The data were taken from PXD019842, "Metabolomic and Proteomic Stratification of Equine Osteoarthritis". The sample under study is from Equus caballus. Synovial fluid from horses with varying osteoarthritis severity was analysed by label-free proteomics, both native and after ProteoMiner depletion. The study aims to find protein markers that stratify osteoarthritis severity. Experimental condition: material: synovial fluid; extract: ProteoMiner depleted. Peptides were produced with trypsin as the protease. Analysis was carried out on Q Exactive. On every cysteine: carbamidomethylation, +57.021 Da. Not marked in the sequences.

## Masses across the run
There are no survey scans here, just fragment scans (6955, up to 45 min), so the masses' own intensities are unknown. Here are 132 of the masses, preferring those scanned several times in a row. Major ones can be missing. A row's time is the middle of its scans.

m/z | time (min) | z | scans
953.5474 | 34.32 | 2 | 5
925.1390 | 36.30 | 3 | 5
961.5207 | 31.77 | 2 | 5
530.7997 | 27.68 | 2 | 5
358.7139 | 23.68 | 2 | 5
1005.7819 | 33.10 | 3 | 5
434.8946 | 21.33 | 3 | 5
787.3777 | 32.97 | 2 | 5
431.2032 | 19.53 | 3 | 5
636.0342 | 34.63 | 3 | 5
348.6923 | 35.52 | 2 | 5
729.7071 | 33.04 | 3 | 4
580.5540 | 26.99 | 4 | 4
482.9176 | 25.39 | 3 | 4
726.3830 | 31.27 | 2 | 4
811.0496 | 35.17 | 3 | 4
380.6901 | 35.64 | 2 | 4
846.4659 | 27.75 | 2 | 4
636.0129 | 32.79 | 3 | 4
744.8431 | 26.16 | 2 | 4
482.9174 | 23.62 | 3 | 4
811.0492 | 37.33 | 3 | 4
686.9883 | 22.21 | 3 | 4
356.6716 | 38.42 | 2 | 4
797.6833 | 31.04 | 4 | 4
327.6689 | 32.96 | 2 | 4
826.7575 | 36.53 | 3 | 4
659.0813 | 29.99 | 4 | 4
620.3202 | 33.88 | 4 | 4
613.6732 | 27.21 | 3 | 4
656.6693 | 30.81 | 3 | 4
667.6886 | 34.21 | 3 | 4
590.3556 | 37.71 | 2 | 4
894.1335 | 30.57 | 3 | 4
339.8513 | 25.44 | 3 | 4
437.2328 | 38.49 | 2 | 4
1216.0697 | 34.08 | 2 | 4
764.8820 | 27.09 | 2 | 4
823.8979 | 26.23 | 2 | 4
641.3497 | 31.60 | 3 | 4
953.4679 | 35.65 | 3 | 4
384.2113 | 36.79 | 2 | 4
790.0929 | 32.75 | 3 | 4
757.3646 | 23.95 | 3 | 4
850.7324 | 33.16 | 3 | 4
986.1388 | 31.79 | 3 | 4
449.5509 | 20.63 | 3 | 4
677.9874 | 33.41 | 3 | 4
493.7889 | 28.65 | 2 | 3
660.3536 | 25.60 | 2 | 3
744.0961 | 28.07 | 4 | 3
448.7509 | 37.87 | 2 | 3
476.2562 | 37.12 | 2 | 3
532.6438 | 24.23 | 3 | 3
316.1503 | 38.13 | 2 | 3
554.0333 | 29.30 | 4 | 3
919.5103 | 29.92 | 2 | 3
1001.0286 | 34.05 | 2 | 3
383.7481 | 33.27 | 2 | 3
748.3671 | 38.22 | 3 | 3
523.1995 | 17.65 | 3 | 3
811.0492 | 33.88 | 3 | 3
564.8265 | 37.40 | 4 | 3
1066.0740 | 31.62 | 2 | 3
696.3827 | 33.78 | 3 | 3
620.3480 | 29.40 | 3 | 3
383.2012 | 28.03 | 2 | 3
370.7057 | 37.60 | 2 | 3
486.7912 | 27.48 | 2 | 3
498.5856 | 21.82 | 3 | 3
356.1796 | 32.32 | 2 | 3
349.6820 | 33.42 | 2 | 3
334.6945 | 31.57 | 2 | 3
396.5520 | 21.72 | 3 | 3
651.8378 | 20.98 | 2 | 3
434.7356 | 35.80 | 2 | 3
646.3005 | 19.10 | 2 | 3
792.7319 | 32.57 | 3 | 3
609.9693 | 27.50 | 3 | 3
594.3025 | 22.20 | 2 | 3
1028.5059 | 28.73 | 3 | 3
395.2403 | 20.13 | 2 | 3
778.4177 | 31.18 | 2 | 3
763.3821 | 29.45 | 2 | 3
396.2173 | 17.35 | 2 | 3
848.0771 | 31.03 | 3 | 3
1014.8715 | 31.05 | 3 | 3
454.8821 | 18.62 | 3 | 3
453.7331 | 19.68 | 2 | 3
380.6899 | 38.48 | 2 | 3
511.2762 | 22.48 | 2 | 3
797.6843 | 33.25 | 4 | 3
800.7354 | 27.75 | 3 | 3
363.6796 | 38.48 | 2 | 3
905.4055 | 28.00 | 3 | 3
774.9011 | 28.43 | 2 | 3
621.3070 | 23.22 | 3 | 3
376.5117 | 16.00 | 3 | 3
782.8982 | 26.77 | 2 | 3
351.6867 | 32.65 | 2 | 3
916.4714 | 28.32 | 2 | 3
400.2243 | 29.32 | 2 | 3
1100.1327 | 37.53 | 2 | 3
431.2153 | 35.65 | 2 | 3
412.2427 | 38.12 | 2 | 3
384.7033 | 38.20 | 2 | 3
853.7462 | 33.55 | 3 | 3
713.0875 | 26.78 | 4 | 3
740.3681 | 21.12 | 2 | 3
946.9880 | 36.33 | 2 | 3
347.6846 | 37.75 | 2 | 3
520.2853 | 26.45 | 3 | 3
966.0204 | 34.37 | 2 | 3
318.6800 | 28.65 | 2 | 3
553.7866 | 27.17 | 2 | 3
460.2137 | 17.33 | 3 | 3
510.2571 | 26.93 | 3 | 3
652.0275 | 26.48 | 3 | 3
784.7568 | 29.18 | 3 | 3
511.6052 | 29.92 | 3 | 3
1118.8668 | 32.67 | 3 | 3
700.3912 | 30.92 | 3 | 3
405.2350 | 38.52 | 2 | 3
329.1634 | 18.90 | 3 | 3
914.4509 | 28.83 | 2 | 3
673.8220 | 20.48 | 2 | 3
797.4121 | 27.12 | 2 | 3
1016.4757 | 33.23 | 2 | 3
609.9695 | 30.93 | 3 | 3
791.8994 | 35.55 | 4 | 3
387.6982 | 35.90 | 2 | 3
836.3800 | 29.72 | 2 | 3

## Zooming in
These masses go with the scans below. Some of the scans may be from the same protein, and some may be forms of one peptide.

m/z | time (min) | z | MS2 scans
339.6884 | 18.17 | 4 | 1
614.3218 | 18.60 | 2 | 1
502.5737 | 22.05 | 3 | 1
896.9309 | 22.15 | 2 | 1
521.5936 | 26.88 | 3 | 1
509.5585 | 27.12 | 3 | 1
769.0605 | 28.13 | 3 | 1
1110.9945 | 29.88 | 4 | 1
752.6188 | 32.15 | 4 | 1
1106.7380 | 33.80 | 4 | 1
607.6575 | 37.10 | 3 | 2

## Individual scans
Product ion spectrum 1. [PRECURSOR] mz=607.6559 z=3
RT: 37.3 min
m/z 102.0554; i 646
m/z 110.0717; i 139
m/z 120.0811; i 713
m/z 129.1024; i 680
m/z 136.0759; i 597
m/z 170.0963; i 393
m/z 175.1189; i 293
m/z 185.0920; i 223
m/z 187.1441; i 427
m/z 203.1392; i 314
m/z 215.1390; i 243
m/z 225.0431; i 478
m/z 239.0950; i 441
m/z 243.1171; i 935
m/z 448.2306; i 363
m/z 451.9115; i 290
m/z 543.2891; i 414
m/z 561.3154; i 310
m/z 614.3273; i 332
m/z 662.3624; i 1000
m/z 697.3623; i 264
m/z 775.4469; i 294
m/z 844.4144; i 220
Peak annotations: 175.1189: y1 +R, 448.2306: y3 +SW, 561.3154: y4 +I, 662.3624: y5 +T, 775.4469: y6 +I, 543.2891: b5, 614.3273: b6 +A, 844.4144: b8 +TE, 102.0554: imm. E
Putative peptide: ARVTDATETTITISWR
Certainty: firm
Next best: n/a

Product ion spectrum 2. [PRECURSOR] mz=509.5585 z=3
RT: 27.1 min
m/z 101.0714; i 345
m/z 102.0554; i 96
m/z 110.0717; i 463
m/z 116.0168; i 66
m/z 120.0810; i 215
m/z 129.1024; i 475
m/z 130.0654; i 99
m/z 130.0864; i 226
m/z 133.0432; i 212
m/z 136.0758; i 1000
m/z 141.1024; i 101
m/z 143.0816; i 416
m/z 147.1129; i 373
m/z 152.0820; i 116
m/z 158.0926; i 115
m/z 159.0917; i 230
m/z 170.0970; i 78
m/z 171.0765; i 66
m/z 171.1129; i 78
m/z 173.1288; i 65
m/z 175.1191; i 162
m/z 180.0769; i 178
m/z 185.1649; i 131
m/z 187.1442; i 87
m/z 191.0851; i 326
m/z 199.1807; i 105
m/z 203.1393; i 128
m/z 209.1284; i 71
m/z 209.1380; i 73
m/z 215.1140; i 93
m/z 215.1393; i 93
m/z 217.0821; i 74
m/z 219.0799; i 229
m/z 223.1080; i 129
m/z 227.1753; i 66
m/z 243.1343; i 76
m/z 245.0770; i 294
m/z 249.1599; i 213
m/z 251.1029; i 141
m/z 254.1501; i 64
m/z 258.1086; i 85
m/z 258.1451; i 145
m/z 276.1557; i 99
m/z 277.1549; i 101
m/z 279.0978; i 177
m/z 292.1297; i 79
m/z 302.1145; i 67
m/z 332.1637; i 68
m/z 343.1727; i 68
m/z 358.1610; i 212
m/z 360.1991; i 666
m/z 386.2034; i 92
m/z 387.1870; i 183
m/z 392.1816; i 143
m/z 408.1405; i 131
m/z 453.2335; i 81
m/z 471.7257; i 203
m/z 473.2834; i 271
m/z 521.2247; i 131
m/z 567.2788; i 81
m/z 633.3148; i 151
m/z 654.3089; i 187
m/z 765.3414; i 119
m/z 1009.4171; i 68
Peak annotations: 175.1191: y1 +R, 360.1991: y4 +GAG, 473.2834: y5 +I, 633.3148: y6 +C, 1009.4171: y9 +DCT, 219.0799: b2 +SM, 332.1637: b3 +I, 158.0926: y1-NH3, 215.1140: y2-NH3, 343.1727: y4-NH3, 191.0851: a2, 133.0432: imm. C(cam), 159.0917: imm. W
Putative peptide: SMIWDCTCIGAGR
Certainty: firm
Next best: n/a

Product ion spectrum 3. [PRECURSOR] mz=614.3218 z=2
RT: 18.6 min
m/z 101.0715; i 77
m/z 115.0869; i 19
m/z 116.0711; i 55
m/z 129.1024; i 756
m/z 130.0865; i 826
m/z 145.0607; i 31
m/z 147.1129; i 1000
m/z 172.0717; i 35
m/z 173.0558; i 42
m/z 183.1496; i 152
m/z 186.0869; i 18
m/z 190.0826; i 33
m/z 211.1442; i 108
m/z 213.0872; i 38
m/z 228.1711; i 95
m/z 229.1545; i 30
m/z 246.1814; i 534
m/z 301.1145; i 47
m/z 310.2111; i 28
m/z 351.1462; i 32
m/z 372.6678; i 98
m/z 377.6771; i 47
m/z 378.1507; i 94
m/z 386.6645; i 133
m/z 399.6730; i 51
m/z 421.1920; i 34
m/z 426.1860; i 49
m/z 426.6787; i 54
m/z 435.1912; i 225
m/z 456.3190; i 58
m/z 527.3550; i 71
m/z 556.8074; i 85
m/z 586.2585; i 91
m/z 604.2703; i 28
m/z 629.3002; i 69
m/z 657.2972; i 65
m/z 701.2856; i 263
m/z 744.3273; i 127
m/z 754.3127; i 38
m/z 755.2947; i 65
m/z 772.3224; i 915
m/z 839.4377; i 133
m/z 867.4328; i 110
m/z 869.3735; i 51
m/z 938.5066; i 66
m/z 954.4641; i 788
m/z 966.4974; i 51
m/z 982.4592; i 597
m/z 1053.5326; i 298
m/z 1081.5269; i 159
Peak annotations: 147.1129: y1 +K, 246.1814: y2 +V, 456.3190: y4 +PI, 527.3550: y5 +A, 556.8074: y10 2+, 173.0558: b2 +DG, 301.1145: b3 +Q, 586.2585: b5 +ER, 701.2856: b6 +D, 351.1462: b6 2+, 772.3224: b7 +A, 386.6645: b7 2+, 869.3735: b8 +P, 435.1912: b8 2+, 982.4592: b9 +I, 1081.5269: b10 +V, 129.1024: y1-H2O, 130.0865: y1-NH3, 228.1711: y2-H2O, 229.1545: y2-NH3, 754.3127: b7-H2O, 755.2947: b7-NH3, 378.1507: b7-NH3 2+, 426.1860: b8-H2O 2+, 426.6787: b8-NH3 2+, 145.0607: a2, 744.3273: a7, 954.4641: a9, 1053.5326: a10, 183.1496: int(PI-CO), 186.0869: int(GQ), 211.1442: int(PI), 310.2111: int(PIV), 101.0715: imm. Q
Putative peptide: DGQERDAPIVK
Certainty: firm
Next best: n/a

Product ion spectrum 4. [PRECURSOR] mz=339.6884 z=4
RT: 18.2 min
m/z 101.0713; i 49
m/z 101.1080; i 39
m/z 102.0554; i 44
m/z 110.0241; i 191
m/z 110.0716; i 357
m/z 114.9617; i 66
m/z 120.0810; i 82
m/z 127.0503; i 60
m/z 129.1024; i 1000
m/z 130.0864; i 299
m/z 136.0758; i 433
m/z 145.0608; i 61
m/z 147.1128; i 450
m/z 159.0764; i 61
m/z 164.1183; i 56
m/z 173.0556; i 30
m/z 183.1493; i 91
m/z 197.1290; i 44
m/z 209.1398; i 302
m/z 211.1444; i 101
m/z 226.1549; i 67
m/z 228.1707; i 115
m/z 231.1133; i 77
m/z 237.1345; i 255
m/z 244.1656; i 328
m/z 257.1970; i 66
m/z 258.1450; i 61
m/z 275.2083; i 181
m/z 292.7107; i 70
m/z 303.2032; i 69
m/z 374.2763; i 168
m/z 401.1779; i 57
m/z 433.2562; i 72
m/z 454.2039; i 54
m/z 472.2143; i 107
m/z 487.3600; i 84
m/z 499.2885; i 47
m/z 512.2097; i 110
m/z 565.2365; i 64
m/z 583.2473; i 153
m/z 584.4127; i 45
Relative to scan 3, the neutral mass is about 128.10 Da heavier. Shared peaks include scan 3's b2 and y1. Moved by the same mass: scan 3's y2 to 374.2763 (y3 here), y4 to 584.4127 (y5 here).
Peak annotations: 147.1128: y1 +K, 275.2083: y2 +K, 374.2763: y3 +V, 487.3600: y4 +I, 584.4127: y5 +P, 292.7107: y5 2+, 173.0556: b2 +DG, 129.1024: y1-H2O, 130.0864: y1-NH3, 257.1970: y2-H2O, 145.0608: a2, 401.1779: int(ERD), 472.2143: int(ERDA), 101.0713: imm. Q, 101.1080: imm. K, 102.0554: imm. E
Putative peptide: DGQERDAPIVKK
Certainty: firm
Next best: n/a

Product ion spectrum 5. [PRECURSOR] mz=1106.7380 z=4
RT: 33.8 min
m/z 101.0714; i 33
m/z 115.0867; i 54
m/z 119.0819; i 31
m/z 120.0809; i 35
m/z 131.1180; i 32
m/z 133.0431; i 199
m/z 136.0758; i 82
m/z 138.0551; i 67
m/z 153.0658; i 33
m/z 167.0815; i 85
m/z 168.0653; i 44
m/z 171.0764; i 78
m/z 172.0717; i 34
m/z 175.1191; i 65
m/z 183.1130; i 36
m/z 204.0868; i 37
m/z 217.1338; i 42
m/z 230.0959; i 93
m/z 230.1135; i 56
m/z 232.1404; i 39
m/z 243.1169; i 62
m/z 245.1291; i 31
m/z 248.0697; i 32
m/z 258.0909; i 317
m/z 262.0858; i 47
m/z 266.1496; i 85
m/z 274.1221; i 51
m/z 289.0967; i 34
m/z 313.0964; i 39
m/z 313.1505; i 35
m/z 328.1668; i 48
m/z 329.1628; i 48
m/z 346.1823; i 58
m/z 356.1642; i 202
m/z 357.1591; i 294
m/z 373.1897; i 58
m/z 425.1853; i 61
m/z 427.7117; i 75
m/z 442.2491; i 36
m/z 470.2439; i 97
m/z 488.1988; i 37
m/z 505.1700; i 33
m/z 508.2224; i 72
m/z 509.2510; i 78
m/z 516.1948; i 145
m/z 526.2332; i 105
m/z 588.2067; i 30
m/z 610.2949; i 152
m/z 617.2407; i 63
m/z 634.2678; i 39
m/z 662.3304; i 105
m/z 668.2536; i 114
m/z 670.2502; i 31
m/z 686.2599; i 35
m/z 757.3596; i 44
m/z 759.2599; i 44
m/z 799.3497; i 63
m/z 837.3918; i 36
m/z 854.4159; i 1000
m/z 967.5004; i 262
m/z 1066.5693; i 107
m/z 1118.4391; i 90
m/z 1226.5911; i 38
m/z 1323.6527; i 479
Peak annotations: 175.1191: y1 +R, 232.1404: y2 +G, 346.1823: y3 +N, 509.2510: y4 +Y, 610.2949: y5 +T, 757.3596: y6 +F, 854.4159: y7 +P, 427.7117: y7 2+, 967.5004: y8 +L, 1066.5693: y9 +V, 1226.5911: y10 +C, 1323.6527: y11 +P, 662.3304: y11 2+, 356.1642: b3 +[-17.0265]-QML, 516.1948: b4 +C, 617.2407: b5 +T, 1118.4391: b10, 837.3918: y7-NH3, 759.2599: b6-H2O, 328.1668: a3, 488.1988: a4, 172.0717: int(GN), 217.1338: int(PF-CO), 230.0959: int(PC-CO), 230.1135: int(TQ), 245.1291: int(PF), 248.0697: int(SC), 258.0909: int(PC), 262.0858: int(CT), 274.1221: int(LC), 289.0967: int(CQ), 357.1591: int(PCV), 373.1897: int(CVL), 470.2439: int(PCVL), 505.1700: int(SCQE), 526.2332: int(FTYN), 101.0714: imm. Q, 120.0809: imm. F, 133.0431: imm. C(cam), 136.0758: imm. Y
Putative peptide: [-17.0265]-QMLCTCLGNGVSCQETAVTQTYGGNSNGEPCVLPFTYNGR
Certainty: good
Next best: n/a

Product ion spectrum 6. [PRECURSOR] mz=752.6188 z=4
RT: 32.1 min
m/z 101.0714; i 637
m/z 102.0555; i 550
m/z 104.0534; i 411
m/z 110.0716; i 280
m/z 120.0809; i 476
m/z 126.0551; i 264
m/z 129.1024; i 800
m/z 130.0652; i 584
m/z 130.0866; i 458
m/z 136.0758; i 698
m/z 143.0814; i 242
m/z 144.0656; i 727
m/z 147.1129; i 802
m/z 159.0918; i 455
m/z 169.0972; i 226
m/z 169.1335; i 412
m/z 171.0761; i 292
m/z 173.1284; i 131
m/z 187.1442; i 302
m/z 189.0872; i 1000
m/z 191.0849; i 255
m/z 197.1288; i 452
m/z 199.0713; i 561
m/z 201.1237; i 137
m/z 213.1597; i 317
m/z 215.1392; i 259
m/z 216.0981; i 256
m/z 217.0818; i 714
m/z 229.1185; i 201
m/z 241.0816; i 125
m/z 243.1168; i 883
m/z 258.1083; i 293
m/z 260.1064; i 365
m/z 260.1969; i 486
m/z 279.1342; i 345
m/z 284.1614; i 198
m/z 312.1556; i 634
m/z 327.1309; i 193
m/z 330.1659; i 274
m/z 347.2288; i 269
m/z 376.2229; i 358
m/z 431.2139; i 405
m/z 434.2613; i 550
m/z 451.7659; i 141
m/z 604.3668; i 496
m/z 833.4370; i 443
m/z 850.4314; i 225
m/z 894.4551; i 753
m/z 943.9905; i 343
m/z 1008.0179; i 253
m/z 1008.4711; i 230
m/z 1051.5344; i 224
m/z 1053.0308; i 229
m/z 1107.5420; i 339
Peak annotations: 147.1129: y1 +K, 260.1969: y2 +L, 347.2288: y3 +S, 434.2613: y4 +S, 604.3668: y6 +GL, 833.4370: y8 +ND, 894.4551: y16 2+, 943.9905: y17 2+ +V, 1008.0179: y18 2+ +Q, 1051.5344: y19 2+ +S, 217.0818: b2 +DT, 330.1659: b3 +L, 431.2139: b4 +T, 129.1024: y1-H2O, 130.0866: y1-NH3, 850.4314: y15-NH3 2+, 1107.5420: y20-NH3 2+, 199.0713: b2-H2O, 312.1556: b3-H2O, 189.0872: a2, 173.1284: int(LS-CO), 187.1442: int(TL-CO), 197.1288: int(TL-H2O), 201.1237: int(LS), 215.1392: int(TL), 216.0981: int(SQ), 258.1083: int(QE), 260.1064: int(MQ), 101.0714: imm. Q, 102.0555: imm. E, 104.0534: imm. M, 159.0918: imm. W
Putative peptide: DTLTSMQESQVAQQARDWVNDGLSSLK
Certainty: firm
Next best: n/a

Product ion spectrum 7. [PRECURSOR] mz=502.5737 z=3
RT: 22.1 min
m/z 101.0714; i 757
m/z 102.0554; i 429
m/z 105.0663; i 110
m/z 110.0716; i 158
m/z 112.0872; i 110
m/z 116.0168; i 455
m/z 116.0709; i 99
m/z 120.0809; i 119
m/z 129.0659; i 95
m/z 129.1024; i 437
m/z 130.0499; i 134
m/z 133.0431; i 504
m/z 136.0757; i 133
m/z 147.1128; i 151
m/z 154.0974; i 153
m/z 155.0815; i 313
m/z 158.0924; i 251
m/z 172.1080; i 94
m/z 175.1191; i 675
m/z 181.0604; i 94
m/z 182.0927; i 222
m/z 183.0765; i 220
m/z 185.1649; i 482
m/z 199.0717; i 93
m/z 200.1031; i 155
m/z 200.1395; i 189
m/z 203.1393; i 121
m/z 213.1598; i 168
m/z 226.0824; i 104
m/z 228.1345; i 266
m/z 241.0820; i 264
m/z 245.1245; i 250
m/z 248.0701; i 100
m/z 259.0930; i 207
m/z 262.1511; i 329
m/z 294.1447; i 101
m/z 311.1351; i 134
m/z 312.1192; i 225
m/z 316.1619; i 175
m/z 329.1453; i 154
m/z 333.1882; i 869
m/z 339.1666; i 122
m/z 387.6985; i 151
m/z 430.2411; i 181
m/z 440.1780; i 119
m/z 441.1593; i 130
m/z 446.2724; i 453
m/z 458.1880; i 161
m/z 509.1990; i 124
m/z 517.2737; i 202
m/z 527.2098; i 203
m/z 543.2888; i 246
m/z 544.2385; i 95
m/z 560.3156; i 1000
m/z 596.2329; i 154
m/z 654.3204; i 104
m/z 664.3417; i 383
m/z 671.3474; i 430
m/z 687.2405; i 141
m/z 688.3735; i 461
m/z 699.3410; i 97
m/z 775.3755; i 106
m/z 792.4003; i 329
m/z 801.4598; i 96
Peak annotations: 175.1191: y1 +R, 262.1511: y2 +S, 333.1882: y3 +A, 446.2724: y4 +L, 560.3156: y5 +N, 688.3735: y6 +Q, 801.4598: y7 +L, 200.1031: b2 +QA, 329.1453: b3 +E, 458.1880: b4 +E, 158.0924: y1-NH3, 245.1245: y2-NH3, 316.1619: y3-NH3, 543.2888: y5-NH3, 671.3474: y6-NH3, 182.0927: b2-H2O, 183.0765: b2-NH3, 311.1351: b3-H2O, 312.1192: b3-NH3, 440.1780: b4-H2O, 441.1593: b4-NH3, 527.2098: b5-H2O, 687.2405: b6-H2O, 101.0714: a1, 172.1080: a2, 200.1395: int(NL-CO), 228.1345: int(NL), 241.0820: int(EE-H2O), 248.0701: int(SC), 259.0930: int(EE), 102.0554: imm. E, 112.0872: imm. R-NH3, 133.0431: imm. C(cam)
Putative peptide: QAEESCLQNLASR
Certainty: firm
Next best: n/a

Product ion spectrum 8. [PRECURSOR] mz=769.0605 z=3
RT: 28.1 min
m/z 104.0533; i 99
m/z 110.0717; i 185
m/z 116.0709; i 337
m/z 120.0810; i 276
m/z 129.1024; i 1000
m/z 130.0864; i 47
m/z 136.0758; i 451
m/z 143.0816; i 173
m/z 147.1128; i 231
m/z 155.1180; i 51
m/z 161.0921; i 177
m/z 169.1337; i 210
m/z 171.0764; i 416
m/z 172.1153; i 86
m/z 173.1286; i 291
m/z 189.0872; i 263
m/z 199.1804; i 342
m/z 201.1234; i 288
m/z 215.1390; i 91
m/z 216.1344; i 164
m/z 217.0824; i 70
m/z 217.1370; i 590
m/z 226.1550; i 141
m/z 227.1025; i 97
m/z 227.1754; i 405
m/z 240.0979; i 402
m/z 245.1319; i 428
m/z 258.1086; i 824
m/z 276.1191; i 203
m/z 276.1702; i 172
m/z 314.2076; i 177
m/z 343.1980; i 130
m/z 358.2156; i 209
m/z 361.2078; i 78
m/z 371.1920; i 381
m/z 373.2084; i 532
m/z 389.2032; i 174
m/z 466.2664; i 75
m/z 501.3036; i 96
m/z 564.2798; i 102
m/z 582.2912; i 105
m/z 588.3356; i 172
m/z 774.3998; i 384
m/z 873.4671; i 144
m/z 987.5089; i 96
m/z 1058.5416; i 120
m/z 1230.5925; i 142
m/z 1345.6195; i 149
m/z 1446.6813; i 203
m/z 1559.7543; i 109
Peak annotations: 147.1128: y1 +K, 373.2084: y3 +PE, 501.3036: y4 +K, 588.3356: y5 +S, 774.3998: y7 +GE, 873.4671: y8 +V, 987.5089: y9 +N, 1058.5416: y10 +A, 1230.5925: y12 +GD, 1345.6195: y13 +D, 1446.6813: y14 +T, 1559.7543: y15 +L, 189.0872: b2 +ST, 276.1191: b3 +S, 389.2032: b4 +I, 129.1024: y1-H2O, 130.0864: y1-NH3, 171.0764: b2-H2O, 258.1086: b3-H2O, 371.1920: b4-H2O, 161.0921: a2, 361.2078: a4, 173.1286: int(SI-CO), 199.1804: int(II-CO), 201.1234: int(SI), 215.1390: int(LT), 216.1344: int(SK), 217.0824: int(TD), 217.1370: int(IM-CO), 226.1550: int(KP), 227.1025: int(PE), 227.1754: int(II), 245.1319: int(IM), 314.2076: int(SII), 358.2156: int(IIM), 104.0533: imm. M
Putative peptide: STSIIIMLTDGDANVGESKPEK
Certainty: firm
Next best: n/a

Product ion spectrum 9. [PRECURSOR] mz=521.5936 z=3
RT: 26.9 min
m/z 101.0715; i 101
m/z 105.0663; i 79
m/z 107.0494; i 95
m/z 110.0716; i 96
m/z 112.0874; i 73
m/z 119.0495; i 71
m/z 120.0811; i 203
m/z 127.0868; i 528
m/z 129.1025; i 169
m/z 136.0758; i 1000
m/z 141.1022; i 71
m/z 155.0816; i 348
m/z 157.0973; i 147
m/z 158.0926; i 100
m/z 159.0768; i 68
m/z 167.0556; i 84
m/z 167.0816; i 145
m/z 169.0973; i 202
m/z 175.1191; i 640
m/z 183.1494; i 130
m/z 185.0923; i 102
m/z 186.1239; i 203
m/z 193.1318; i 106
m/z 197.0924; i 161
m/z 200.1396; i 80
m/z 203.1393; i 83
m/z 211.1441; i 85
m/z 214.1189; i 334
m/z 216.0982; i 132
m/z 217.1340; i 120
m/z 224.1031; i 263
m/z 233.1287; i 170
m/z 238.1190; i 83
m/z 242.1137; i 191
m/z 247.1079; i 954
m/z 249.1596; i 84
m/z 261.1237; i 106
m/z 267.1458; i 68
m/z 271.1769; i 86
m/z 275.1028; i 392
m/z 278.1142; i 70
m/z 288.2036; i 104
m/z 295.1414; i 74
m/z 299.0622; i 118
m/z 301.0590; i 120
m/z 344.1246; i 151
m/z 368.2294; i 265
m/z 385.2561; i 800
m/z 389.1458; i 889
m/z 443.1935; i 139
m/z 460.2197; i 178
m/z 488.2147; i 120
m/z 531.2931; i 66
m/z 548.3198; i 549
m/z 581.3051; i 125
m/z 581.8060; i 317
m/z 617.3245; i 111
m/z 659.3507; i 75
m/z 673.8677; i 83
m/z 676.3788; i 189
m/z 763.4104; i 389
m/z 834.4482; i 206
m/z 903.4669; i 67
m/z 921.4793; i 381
Peak annotations: 175.1191: y1 +R, 288.2036: y2 +L, 385.2561: y3 +P, 193.1318: y3 2+, 548.3198: y4 +Y, 676.3788: y5 +Q, 763.4104: y6 +S, 834.4482: y7 +A, 921.4793: y8 +S, 275.1028: b2 +[-17.0265]-QY, 389.1458: b3 +N, 488.2147: b4 +V, 158.0926: y1-NH3, 271.1769: y2-NH3, 368.2294: y3-NH3, 531.2931: y4-NH3, 659.3507: y5-NH3, 903.4669: y8-H2O, 247.1079: a2, 460.2197: a4, 127.0868: int(GP-CO), 129.1025: int(VG-CO), 155.0816: int(GP), 157.0973: int(VG), 159.0768: int(SA), 167.0816: int(PS-H2O), 183.1494: int(PL-CO), 185.0923: int(PS), 186.1239: int(NV-CO), 211.1441: int(PL), 214.1189: int(NV), 216.0982: int(SQ), 224.1031: int(GPS-H2O), 233.1287: int(YP-CO), 242.1137: int(GPS), 261.1237: int(YP), 278.1142: int(YN), 101.0715: imm. Q, 112.0874: imm. R-NH3, 136.0758: imm. Y
Putative peptide: [-17.0265]-QYNVGPSASQYPLR
Certainty: firm
Next best: n/a

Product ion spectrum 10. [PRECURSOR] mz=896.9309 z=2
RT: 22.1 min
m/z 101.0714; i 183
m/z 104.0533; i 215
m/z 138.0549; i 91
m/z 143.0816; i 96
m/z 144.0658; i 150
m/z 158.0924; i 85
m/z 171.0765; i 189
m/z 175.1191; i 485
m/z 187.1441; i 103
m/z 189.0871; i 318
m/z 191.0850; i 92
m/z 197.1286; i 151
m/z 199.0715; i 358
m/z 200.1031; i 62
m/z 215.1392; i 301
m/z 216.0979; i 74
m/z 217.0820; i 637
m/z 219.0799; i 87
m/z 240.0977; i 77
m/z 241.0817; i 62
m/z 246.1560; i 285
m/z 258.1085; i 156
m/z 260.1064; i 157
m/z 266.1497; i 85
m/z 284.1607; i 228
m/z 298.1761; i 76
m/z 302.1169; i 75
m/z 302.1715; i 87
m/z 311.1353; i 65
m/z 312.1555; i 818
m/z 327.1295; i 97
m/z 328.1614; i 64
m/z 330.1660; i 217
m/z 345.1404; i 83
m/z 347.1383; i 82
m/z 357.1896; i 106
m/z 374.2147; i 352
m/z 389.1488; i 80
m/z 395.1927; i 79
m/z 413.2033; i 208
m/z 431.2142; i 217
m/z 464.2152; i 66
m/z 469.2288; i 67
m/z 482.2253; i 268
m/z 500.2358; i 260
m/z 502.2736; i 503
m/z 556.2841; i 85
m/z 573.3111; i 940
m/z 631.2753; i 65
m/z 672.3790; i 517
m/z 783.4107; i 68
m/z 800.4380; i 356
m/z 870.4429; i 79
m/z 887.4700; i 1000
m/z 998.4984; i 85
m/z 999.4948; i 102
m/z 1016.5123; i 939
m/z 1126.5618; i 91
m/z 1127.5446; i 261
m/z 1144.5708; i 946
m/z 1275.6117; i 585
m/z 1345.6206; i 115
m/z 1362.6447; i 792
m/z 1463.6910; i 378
Against scan 6, this peptide measures about 1214.60 Da lighter. Shared peaks include scan 6's b2, b3 and b4.
Peak annotations: 175.1191: y1 +R, 246.1560: y2 +A, 374.2147: y3 +Q, 502.2736: y4 +Q, 573.3111: y5 +A, 672.3790: y6 +V, 800.4380: y7 +Q, 887.4700: y8 +S, 1016.5123: y9 +E, 1144.5708: y10 +Q, 1275.6117: y11 +M, 1362.6447: y12 +S, 1463.6910: y13 +T, 217.0820: b2 +DT, 330.1660: b3 +L, 431.2142: b4 +T, 158.0924: y1-NH3, 357.1896: y3-NH3, 556.2841: y5-NH3, 783.4107: y7-NH3, 870.4429: y8-NH3, 998.4984: y9-H2O, 999.4948: y9-NH3, 1126.5618: y10-H2O, 1127.5446: y10-NH3, 1345.6206: y12-NH3, 199.0715: b2-H2O, 312.1555: b3-H2O, 413.2033: b4-H2O, 500.2358: b5-H2O, 631.2753: b6-H2O, 189.0871: a2, 302.1715: a3, 187.1441: int(TL-CO), 191.0850: int(SM-CO), 197.1286: int(TL-H2O), 200.1031: int(AQ), 215.1392: int(TL), 216.0979: int(SQ), 219.0799: int(SM), 240.0977: int(QE-H2O), 258.1085: int(QE), 260.1064: int(MQ), 327.1295: int(QES-H2O), 328.1614: int(AQQ), 345.1404: int(QES), 347.1383: int(SMQ), 389.1488: int(MQE), 101.0714: imm. Q, 104.0533: imm. M
Putative peptide: DTLTSMQESQVAQQAR
Certainty: firm
Next best: n/a

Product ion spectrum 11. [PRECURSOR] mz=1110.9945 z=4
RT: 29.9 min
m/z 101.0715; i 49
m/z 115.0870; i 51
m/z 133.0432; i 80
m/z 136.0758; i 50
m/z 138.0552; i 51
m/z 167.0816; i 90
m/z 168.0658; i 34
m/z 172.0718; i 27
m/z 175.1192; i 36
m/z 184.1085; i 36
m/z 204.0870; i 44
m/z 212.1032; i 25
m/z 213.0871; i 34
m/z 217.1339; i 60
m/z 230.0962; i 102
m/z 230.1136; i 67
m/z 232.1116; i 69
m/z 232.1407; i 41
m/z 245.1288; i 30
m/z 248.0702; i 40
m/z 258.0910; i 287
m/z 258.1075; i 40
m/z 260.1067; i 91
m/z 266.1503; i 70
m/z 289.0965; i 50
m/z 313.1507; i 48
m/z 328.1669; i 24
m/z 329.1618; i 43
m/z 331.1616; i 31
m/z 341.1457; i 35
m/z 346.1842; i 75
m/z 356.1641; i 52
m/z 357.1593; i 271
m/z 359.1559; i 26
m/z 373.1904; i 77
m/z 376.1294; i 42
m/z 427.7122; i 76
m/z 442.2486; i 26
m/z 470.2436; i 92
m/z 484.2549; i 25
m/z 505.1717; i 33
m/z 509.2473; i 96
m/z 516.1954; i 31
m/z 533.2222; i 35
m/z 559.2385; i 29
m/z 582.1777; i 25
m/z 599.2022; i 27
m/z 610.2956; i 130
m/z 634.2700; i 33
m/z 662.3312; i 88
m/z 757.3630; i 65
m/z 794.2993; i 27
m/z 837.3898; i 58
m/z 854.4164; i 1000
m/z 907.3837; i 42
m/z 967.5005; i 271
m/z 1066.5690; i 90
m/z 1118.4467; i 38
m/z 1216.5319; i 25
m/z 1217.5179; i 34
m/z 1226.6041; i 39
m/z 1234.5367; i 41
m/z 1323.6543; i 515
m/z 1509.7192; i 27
Relative to scan 5, the neutral mass is about 17.03 Da heavier. Recurring here: scan 5's y6, y7, y7 2+, y8, y9, y10, y11 and y11 2+. Moved by the same mass: that scan's b3 to 373.1904, b4 to 533.2222, b5 to 634.2700.
Peak annotations: 175.1192: y1 +R, 232.1407: y2 +G, 346.1842: y3 +N, 509.2473: y4 +Y, 610.2956: y5 +T, 757.3630: y6 +F, 854.4164: y7 +P, 427.7122: y7 2+, 967.5005: y8 +L, 484.2549: y8 2+, 1066.5690: y9 +V, 1226.6041: y10 +C, 1323.6543: y11 +P, 662.3312: y11 2+, 1509.7192: y13 +GE, 260.1067: b2 +QM, 373.1904: b3 +L, 533.2222: b4 +C, 634.2700: b5 +T, 794.2993: b6 +C, 907.3837: b7 +L, 1234.5367: b11, 837.3898: y7-NH3, 356.1641: b3-NH3, 516.1954: b4-NH3, 1118.4467: b10-NH3, 1217.5179: b11-NH3, 101.0715: a1, 232.1116: a2, 172.0718: int(GN), 212.1032: int(TQ-H2O), 217.1339: int(PF-CO), 230.0962: int(PC-CO), 230.1136: int(TQ), 245.1288: int(PF), 248.0702: int(SC), 258.0910: int(PC), 258.1075: int(QE), 289.0965: int(CQ), 313.1507: int(TQT-H2O), 331.1616: int(TQT), 341.1457: int(QET-H2O), 357.1593: int(PCV), 359.1559: int(QET), 376.1294: int(SCQ), 470.2436: int(PCVL), 505.1717: int(SCQE), 133.0432: imm. C(cam), 136.0758: imm. Y
Putative peptide: QMLCTCLGNGVSCQETAVTQTYGGNSNGEPCVLPFTYNGR
Certainty: firm
Next best: n/a

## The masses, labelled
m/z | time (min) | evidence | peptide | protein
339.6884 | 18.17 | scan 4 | DGQERDAPIVKK | FN1
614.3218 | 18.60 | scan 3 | DGQERDAPIVK | FN1
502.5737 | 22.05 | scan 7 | QAEESCLQNLASR | APOA2
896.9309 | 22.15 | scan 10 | DTLTSMQESQVAQQAR | APOC3
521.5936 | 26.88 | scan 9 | [-17.0265]-QYNVGPSASQYPLR | FN1
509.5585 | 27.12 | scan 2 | SMIWDCTCIGAGR | FN1
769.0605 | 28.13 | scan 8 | STSIIIMLTDGDANVGESKPEK | ITIH3
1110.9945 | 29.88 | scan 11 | QMLCTCLGNGVSCQETAVTQTYGGNSNGEPCVLPFTYNGR | FN1
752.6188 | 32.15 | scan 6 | DTLTSMQESQVAQQARDWVNDGLSSLK | APOC3
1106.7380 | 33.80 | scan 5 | [-17.0265]-QMLCTCLGNGVSCQETAVTQTYGGNSNGEPCVLPFTYNGR | FN1
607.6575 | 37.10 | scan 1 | ARVTDATETTITISWR | FN1

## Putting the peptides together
- Scans 1, 2, 3, 4, 5, 9 and 11: 6 peptides of Fibronectin (FN1, Q28377). These scans cover residues 118-130, 330-369, 1041-1054, 1158-1169 and 1911-1926 of its 2477 residues.
- Scans 6 and 10: 2 peptides of Apolipoprotein C-III (APOC3, P0DN28). These scans cover residues 43-69 of its 97 residues.